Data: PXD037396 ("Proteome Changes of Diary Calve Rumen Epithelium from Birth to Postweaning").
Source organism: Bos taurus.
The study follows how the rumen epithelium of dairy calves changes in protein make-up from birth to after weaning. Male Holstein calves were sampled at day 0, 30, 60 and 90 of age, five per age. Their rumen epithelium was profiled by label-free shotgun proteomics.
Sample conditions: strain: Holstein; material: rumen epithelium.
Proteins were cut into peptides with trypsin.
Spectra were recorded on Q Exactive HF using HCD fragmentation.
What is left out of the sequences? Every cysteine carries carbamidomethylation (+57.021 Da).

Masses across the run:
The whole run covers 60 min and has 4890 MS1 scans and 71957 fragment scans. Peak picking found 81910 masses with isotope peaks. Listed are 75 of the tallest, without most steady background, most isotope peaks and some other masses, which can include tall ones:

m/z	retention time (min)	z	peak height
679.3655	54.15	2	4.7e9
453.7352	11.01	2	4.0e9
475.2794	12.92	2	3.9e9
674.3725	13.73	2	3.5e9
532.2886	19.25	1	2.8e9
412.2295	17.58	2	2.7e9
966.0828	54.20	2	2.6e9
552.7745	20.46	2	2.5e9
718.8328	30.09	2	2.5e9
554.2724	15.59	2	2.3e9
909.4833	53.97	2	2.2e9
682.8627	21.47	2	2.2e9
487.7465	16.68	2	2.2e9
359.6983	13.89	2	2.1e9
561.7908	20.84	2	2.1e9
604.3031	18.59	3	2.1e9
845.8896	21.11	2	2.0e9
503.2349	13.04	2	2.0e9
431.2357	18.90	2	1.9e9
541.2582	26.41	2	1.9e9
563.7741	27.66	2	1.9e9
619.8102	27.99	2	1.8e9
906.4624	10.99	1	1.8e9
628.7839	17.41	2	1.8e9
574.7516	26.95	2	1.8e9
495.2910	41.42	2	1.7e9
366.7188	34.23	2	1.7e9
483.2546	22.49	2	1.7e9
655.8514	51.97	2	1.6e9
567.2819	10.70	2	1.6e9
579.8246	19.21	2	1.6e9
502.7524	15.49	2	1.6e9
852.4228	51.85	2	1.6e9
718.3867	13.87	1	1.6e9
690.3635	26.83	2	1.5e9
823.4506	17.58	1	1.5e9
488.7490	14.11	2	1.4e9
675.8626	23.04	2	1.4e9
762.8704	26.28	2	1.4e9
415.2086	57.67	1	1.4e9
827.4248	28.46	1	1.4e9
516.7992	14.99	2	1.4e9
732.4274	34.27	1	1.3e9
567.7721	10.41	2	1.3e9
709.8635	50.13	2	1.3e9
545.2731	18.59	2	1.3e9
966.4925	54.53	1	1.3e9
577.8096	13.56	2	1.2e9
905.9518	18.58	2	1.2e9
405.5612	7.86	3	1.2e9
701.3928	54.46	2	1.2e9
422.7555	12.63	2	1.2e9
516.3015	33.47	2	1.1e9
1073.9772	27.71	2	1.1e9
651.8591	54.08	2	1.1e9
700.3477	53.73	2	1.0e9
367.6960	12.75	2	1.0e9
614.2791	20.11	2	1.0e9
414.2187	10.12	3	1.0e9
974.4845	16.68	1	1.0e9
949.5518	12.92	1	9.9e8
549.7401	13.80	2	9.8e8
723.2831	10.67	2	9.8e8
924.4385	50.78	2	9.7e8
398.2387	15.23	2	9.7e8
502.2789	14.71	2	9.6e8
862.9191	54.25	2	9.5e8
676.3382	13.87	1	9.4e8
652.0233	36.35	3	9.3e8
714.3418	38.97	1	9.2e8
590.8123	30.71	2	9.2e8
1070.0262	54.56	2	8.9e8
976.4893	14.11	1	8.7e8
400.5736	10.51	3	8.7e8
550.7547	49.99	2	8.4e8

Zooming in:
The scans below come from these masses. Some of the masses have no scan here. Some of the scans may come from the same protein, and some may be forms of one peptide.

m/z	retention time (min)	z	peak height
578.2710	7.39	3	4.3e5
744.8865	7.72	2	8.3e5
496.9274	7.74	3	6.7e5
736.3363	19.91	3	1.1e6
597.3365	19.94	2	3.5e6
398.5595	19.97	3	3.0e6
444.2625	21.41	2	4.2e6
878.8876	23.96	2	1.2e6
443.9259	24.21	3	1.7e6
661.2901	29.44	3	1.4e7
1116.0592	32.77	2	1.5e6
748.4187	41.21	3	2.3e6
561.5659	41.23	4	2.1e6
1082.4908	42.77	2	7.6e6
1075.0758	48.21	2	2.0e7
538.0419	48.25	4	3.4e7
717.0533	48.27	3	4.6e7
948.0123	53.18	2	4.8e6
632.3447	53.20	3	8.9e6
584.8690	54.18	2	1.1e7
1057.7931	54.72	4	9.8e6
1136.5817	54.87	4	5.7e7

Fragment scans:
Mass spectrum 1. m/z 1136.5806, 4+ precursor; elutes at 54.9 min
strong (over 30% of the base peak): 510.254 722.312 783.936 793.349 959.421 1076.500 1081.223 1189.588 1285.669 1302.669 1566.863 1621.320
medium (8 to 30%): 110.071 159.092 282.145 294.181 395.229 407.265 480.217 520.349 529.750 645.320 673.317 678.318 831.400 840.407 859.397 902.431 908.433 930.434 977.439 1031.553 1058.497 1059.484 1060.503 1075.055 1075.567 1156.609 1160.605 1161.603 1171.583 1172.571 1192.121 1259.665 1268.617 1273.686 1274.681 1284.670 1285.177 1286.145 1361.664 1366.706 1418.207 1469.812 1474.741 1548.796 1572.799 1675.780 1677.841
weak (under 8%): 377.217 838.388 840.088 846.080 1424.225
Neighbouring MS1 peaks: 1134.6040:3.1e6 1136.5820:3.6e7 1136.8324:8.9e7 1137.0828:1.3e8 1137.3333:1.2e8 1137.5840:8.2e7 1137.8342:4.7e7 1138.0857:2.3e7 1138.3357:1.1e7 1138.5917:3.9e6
Plausible peptides:
#1 APFTNFDPSVLLPPSLDYWAYSGSLTHPPLHESVTWIIFK (confident)
Ion assignments:
110.071: imm(H)
159.092: imm(W)
282.145: int PPS
294.181: y2
395.229: y6-H2O++
407.265: y3
510.254: int PPSLD
520.349: y4
673.317: int PPSLDY
678.318: b6
722.312: int PFTNFD
783.936: y13++
793.349: b7
959.421: b9-H2O
977.439: b9
1031.553: y18++
1058.497: b10-H2O
1059.484: b10-NH3
1075.055: y19++
1076.500: b10
1081.223: y28+++
1156.609: y20++
1171.583: b11-H2O
1172.571: b11-NH3
1189.588: b11
1192.121: y21++
1259.665: y10
1274.681: a12
1284.670: b12-H2O
1285.177: y22++
1285.669: b12-NH3
1302.669: b12
1366.706: y23++
1424.225: y24++
1469.812: y12
1566.863: y13
1572.799: y27++
1621.320: y28++
1677.841: y29++

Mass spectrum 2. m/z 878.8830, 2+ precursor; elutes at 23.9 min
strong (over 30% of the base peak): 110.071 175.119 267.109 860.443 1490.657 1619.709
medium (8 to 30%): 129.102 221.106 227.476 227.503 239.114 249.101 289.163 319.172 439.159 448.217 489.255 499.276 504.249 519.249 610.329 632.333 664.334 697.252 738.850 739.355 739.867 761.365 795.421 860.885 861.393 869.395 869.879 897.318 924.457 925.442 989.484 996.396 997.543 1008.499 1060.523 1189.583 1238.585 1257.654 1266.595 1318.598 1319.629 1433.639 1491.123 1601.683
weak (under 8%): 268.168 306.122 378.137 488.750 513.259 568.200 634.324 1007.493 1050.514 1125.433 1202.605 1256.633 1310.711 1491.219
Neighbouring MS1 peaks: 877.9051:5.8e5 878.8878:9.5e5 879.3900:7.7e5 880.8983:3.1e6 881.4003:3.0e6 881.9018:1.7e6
Plausible peptides:
#1 HEGDEEAEVELAESGR (confident)
Ion assignments:
110.071: imm(H)
175.119: y1
239.114: a2
249.101: b2-H2O
267.109: b2
306.122: b3-H2O
319.172: y3
439.159: b4
448.217: y4
519.249: y5
568.200: b5
632.333: y6
697.252: b6
761.365: y7
860.443: y8
869.879: precursor-H2O++
897.318: b8
989.484: y9
996.396: b9
1060.523: y10
1125.433: b10
1189.583: y11
1318.598: y12
1433.639: y13
1490.657: y14
1601.683: y15-H2O
1619.709: y15

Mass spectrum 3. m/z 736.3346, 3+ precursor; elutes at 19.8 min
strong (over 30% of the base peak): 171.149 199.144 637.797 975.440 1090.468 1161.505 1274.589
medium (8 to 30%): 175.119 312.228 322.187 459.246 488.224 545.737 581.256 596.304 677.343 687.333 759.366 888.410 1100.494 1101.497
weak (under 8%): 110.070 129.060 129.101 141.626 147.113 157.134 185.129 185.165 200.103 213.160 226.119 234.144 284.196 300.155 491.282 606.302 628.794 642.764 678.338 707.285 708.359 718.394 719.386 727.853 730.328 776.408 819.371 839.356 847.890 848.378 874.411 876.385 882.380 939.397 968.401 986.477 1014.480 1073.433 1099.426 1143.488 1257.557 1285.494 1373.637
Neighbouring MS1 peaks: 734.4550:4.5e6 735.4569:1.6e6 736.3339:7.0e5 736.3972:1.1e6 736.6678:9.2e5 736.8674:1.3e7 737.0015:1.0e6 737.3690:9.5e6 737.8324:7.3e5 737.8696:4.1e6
Plausible peptides:
#1 QAQQERDEMADEVAN[Deamidated]GSLSK (probable)
Ion assignments:
129.101: y1-H2O
147.113: y1
200.103: b2
234.144: y2
491.282: y5
606.302: y6
642.764: b11-H2O++
677.343: y7
707.285: b12-H2O++
730.328: precursor-H2O+++
776.408: y8
839.356: b7-NH3
876.385: y16++
888.410: y9-NH3
968.401: b8-NH3
1099.426: b9-NH3
1285.494: b11-NH3

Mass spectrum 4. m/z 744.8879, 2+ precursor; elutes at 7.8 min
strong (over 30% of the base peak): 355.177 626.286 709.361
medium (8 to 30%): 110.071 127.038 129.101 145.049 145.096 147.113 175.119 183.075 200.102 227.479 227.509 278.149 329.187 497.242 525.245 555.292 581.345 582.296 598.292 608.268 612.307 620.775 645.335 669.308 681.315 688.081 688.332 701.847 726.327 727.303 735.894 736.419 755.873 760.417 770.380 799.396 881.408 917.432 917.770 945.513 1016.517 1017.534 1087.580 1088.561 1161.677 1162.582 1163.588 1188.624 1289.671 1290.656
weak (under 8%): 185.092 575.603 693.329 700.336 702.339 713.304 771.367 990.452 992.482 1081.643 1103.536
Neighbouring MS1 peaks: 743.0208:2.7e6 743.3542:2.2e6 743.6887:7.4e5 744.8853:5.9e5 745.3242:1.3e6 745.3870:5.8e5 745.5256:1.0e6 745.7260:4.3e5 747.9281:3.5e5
Plausible peptides:
#1 AQTTAAGQGKEEAVK (confident)
Ion assignments:
129.101: y1-H2O
147.113: y1
183.075: b2-NH3
200.102: b2
645.335: y13++
709.361: y14++
735.894: precursor-H2O++
760.417: y7
945.513: y9
1087.580: y11
1188.624: y12
1289.671: y13

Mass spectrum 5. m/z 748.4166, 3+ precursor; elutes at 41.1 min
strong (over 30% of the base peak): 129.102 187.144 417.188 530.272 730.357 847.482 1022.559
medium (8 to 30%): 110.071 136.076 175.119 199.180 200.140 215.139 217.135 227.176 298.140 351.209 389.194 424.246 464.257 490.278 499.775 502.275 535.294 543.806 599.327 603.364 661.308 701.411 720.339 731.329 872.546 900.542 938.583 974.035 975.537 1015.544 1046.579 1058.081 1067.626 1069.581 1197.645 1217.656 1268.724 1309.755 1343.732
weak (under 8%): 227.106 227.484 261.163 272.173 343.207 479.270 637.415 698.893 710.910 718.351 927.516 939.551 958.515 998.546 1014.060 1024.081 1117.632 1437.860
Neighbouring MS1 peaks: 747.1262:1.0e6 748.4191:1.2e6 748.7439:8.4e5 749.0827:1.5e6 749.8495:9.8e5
Plausible peptides:
#1 KAPPRPGPVPEAAQPFLFAPR (confident)
Ion assignments:
175.119: y1
200.140: b2
272.173: y2
298.140: int PEA
343.207: y3
424.246: y7++
479.270: int FLFA
490.278: y4
603.364: y5
698.893: b14++
847.482: y7
872.546: a9
900.542: b9
958.515: y8-NH3
974.035: y18++
975.537: y8
1014.060: y19-NH3++
1022.559: y19++
1046.579: y9
1058.081: y20++
1117.632: y10
1268.724: b13
1343.732: y12

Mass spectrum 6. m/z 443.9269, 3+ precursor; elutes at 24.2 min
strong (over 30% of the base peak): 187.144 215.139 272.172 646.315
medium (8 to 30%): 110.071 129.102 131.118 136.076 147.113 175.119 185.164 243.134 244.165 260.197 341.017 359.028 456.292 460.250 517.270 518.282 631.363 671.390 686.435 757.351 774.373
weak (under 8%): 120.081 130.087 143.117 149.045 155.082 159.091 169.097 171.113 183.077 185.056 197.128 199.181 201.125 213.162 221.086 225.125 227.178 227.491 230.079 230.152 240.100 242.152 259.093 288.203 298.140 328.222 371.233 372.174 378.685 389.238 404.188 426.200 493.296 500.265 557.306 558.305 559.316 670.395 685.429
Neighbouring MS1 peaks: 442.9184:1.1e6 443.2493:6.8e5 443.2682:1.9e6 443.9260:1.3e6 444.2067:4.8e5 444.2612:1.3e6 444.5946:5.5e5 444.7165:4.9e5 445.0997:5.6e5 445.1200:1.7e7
Plausible peptides:
#1 KKLEAELEELK (probable)
Ion assignments:
129.102: b2++
130.087: y1-NH3
147.113: y1
260.197: y2
371.233: y3-H2O
389.238: y3
500.265: y4-H2O
518.282: y4
631.363: y5

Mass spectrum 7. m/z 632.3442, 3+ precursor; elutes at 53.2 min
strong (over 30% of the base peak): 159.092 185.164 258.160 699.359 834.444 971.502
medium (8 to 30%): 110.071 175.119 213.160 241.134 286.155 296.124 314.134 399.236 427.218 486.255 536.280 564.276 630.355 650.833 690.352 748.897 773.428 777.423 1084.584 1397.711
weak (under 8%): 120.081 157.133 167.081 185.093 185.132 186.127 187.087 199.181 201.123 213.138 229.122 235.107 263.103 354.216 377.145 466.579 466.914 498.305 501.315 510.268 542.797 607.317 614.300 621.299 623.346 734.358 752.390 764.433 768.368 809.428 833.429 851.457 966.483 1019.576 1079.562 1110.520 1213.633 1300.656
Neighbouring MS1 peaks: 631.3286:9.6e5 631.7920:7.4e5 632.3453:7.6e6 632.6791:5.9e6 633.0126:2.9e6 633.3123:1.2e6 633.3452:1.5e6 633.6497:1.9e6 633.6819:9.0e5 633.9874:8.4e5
Plausible peptides:
#1 LVWVPSELHGFEAAALR (confident)
Ion assignments:
110.071: imm(H)
120.081: imm(F)
159.092: imm(W)
167.081: int PS-H2O
175.119: y1
185.093: int PS
185.164: a2
213.160: b2
258.160: int VW-CO
286.155: int VW
296.124: int PSE-H2O
314.134: int PSE
399.236: b3
427.218: int PSEL
486.255: y9++
498.305: b4
501.315: y5
542.797: y10++
564.276: int PSELH
607.317: y11++
621.299: int PSELHG
630.355: y6
650.833: y12++
690.352: y13-H2O++
699.359: y13++
748.897: y14++
777.423: y7
834.444: y8
971.502: y9
1084.584: y10
1213.633: y11
1300.656: y12
1397.711: y13

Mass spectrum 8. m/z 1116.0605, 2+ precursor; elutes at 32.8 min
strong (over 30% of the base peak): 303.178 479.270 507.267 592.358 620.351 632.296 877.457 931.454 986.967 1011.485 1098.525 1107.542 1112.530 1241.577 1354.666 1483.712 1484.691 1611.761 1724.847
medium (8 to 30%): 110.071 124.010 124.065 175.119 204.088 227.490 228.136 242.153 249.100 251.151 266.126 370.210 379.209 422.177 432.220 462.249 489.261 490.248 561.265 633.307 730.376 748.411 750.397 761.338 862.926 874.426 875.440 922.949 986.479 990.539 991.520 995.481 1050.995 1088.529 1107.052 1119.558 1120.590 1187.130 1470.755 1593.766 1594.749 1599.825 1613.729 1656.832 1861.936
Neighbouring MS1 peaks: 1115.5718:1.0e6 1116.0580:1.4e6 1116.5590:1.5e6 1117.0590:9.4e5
Plausible peptides:
#1 LQQHIQELETHLEAEEGAR (confident)
Ion assignments:
110.071: imm(H)
175.119: y1
242.153: b2
251.151: int HI
266.126: int QH
303.178: y3
370.210: b3
379.209: int QHI
432.220: y4
479.270: a4
489.261: b4-H2O
490.248: b4-NH3
507.267: b4
561.265: y5
592.358: a5
620.351: b5
632.296: y6
748.411: b6
761.338: y7
862.926: y15++
874.426: y8
877.457: b7
922.949: y16-NH3++
931.454: y16++
986.479: y17-H2O++
986.967: y17-NH3++
990.539: b8
995.481: y17++
1011.485: y9
1050.995: y18-NH3++
1107.052: precursor-H2O++
1107.542: precursor-NH3++
1112.530: y10
1241.577: y11
1354.666: y12
1470.755: b12
1483.712: y13
1593.766: y14-H2O
1594.749: y14-NH3
1599.825: b13
1611.761: y14
1724.847: y15
1861.936: y16

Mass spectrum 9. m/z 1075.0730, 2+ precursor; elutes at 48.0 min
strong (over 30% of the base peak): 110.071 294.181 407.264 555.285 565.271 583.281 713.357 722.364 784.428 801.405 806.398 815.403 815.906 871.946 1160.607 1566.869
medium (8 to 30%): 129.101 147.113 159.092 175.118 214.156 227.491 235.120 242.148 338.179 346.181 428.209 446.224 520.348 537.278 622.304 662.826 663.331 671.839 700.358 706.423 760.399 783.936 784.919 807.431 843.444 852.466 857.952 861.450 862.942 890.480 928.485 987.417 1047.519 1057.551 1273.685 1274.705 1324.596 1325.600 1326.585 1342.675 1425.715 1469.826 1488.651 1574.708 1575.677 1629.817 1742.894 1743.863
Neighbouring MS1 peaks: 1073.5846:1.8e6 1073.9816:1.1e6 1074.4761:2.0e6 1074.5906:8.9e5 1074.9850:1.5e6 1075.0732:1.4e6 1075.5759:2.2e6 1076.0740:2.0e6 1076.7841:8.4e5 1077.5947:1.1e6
Compared with scan 1, the neutral mass is about 2394.16 Da lighter. Recurring here: that scan's y2, y3, y4, y12, y13 and y13++.
Plausible peptides:
#1 SGSLTHPPLHESVTWIIFK (confident)
Ion assignments:
110.071: imm(H)
129.101: y1-H2O
147.113: y1
159.092: imm(W)
235.120: int HP
294.181: y2
407.264: y3
428.209: b5-H2O
446.224: b5
520.348: y4
555.285: a6
565.271: b6-H2O
583.281: b6
622.304: b12++
671.839: b13++
706.423: y5
713.357: b14-H2O++
722.364: b14++
783.936: y13++
806.398: b15-H2O++
815.403: b15++
815.906: b15++ M+1
852.466: y14++
862.942: b16-H2O++
871.946: b16++
890.480: b9
928.485: b17++
1342.675: b13
1425.715: b14-H2O
1469.826: y12
1566.869: y13
1629.817: b15
1742.894: b16

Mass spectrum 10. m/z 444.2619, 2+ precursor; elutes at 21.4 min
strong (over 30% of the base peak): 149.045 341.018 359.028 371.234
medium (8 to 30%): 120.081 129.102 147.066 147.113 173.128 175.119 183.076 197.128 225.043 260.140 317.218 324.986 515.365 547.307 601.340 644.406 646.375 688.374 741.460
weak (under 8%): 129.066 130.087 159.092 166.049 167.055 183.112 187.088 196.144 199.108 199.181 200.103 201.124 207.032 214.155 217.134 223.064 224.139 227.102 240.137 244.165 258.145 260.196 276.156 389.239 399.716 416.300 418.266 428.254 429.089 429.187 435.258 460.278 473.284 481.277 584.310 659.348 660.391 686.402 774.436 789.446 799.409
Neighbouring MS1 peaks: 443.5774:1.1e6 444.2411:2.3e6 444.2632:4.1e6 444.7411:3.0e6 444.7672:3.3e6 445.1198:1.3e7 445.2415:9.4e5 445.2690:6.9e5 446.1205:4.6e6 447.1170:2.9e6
Plausible peptides:
#1 QLVSALEK (confident)
Ion assignments:
129.102: y1-H2O
130.087: y1-NH3
147.113: y1
214.155: a2
224.139: b2-H2O
258.145: y2-H2O
276.156: y2
371.234: y3-H2O
389.239: y3
428.254: b4
435.258: precursor-H2O++
460.278: y4
481.277: b5-H2O
547.307: y5
646.375: y6
741.460: y7-H2O

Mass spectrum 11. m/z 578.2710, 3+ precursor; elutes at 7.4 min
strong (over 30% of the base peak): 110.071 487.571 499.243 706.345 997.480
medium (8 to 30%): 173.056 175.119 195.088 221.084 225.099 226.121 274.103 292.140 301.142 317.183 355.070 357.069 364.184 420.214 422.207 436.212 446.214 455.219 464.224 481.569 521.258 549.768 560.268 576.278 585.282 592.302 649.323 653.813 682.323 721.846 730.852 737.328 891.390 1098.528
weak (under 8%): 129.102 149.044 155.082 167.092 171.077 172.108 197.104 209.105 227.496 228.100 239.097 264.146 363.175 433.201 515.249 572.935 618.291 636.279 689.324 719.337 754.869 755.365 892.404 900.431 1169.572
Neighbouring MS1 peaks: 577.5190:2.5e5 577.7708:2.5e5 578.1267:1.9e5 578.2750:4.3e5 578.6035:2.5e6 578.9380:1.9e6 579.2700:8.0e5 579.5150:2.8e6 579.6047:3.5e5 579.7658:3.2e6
Plausible peptides:
#1 SHPQVNSQTGHAQGER (probable)
Ion assignments:
110.071: imm(H)
175.119: y1
197.104: a2
225.099: b2
560.268: y5
706.345: y13++
737.328: y7-NH3
754.869: y14++
755.365: y14++ M+1

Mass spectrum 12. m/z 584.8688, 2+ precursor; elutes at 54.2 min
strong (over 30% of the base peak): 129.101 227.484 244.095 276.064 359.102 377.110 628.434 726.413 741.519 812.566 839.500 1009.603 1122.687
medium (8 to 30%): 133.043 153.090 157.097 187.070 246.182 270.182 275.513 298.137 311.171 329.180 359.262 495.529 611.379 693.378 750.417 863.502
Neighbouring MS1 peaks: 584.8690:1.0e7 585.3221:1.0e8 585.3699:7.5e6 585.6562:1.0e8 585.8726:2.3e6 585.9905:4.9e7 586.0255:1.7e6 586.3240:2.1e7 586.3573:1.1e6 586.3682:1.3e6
Plausible peptides:
#1 ADGLALIGVLVK (confident)
Ion assignments:
129.101: y1-H2O
187.070: b2
244.095: b3
246.182: y2
270.182: int IGV
359.262: y3
628.434: y6
741.519: y7
812.566: y8
Apparently also in the isolation window: GVCDTVLGLLDTHLIK (3+, m/z 585.32): b2 157.097, y6 726.413, y7 839.500, y9 1009.603, y10 1122.687

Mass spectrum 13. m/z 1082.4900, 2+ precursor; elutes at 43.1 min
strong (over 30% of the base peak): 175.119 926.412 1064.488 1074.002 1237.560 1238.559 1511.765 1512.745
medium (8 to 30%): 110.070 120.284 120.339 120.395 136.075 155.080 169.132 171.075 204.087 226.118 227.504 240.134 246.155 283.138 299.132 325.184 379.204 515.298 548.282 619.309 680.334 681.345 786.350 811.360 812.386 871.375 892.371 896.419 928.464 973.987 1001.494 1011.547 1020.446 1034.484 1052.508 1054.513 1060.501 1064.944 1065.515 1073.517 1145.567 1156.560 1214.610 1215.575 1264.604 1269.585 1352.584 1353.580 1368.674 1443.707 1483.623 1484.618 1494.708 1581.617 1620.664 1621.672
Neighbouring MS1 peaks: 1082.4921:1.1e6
Plausible peptides: not identified

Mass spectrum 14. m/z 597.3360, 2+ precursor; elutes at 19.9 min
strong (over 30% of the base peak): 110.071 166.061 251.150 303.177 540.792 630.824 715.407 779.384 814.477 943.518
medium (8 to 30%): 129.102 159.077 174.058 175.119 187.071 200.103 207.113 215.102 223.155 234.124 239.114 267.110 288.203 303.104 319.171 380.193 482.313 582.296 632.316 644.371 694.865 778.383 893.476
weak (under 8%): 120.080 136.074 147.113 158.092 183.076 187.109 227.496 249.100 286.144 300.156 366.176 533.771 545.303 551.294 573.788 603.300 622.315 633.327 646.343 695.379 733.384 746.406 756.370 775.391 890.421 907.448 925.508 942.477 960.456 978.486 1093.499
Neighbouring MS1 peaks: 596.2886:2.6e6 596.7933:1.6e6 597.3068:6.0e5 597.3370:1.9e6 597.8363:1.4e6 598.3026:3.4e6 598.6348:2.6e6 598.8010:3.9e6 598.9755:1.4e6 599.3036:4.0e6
Plausible peptides:
#1 IHEVAVQELR (confident)
Ion assignments:
110.071: imm(H)
158.092: y1-NH3
175.119: y1
223.155: a2
239.114: int HE-CO
249.100: int HE-H2O
251.150: b2
267.110: int HE
288.203: y2
300.156: int EVA
366.176: int HEV
380.193: b3
540.792: y9++
545.303: y4
644.371: y5
715.407: y6
814.477: y7
925.508: y8-H2O
943.518: y8

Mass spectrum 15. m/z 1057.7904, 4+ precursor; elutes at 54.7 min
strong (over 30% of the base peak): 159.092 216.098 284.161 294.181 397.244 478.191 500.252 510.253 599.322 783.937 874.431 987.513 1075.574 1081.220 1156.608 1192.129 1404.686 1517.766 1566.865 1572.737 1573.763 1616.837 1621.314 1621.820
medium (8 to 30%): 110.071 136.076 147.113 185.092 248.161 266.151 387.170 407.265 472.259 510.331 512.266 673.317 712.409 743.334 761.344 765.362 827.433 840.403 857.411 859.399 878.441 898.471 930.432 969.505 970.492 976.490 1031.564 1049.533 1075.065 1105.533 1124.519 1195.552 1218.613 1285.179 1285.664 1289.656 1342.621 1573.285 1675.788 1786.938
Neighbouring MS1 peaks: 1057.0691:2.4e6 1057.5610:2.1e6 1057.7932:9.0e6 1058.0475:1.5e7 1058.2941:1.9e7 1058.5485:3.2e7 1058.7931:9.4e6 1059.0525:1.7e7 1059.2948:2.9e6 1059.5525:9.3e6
Compared with scan 1, this peptide measures about 315.16 Da lighter. The peaks in common include scan 1's y13++, y18++, y19++, y20++, y21++, y22++, y28++ and y28+++. Shifted by that mass: scan 1's b7 to 478.191 (b4 here), b10 to 761.344 (b7 here), b11 to 874.431 (b8 here), b12 to 987.513 (b9 here).
Plausible peptides:
#1 TNFDPSVLLPPSLDYWAYSGSLTHPPLHESVTWIIFK (probable)
Ion assignments:
110.071: imm(H)
136.076: imm(Y)
147.113: y1
159.092: imm(W)
185.092: int PS
216.098: b2
266.151: int PSV-H2O
284.161: int PSV
294.181: y2
397.244: int PSVL
407.265: y3
478.191: b4
510.253: int PPSLD
510.331: int PSVLL
673.317: int PPSLDY
743.334: b7-H2O
761.344: b7
783.937: y13++
857.411: b8-NH3
874.431: b8
969.505: b9-H2O
970.492: b9-NH3
987.513: b9
1031.564: y18++
1075.065: y19++
1075.574: y19++ M+1
1081.220: y28+++
1156.608: y20++
1192.129: y21++
1285.179: y22++
1566.865: y13
1621.314: y28++
1621.820: y28++ M+1
1786.938: y15-H2O

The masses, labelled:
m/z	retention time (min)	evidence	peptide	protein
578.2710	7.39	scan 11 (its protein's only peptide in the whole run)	SHPQVNSQTGHAQGER	MIA3 (rests on one peptide)
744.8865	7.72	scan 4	AQTTAAGQGKEEAVK	MYH14
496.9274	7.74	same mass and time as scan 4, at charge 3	AQTTAAGQGKEEAVK	MYH14
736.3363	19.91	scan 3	QAQQERDEMADEVAN[Deamidated]GSLSK	MYH14
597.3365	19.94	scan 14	IHEVAVQELR	MYH14
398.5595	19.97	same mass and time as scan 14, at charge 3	IHEVAVQELR	MYH14
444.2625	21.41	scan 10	QLVSALEK	MYH14
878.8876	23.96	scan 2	HEGDEEAEVELAESGR	MYH14
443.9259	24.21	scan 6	KKLEAELEELK	MYH14
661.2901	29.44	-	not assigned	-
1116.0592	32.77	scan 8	LQQHIQELETHLEAEEGAR	MYH14
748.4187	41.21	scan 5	KAPPRPGPVPEAAQPFLFAPR	MYH14
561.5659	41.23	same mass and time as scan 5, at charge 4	KAPPRPGPVPEAAQPFLFAPR	MYH14
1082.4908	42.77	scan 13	not assigned	-
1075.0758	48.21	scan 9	SGSLTHPPLHESVTWIIFK	CA1
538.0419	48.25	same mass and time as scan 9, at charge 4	SGSLTHPPLHESVTWIIFK	CA1
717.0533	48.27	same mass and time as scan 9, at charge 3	SGSLTHPPLHESVTWIIFK	CA1
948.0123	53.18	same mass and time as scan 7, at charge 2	LVWVPSELHGFEAAALR	MYH14
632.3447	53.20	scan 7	LVWVPSELHGFEAAALR	MYH14
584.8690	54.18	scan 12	ADGLALIGVLVK	CA1
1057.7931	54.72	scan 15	TNFDPSVLLPPSLDYWAYSGSLTHPPLHESVTWIIFK	CA1
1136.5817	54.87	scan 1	APFTNFDPSVLLPPSLDYWAYSGSLTHPPLHESVTWIIFK	CA1

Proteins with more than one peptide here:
- Scans 1, 9, 12 and 15: 4 peptides of Carbonic anhydrase 1 (CA1, Q1LZA1). These scans cover residues 139-150 and 175-214 of its 261 residues.
- Scans 2, 3, 4, 5, 6, 7, 8, 10 and 14: 9 peptides of Myosin heavy chain 14 (MYH14, A0AAA9S4Q7). These scans cover residues 98-118, 142-174, 1060-1078, 1301-1310, 1553-1560, 1732-1757 and 1817-1836 of its 2093 residues.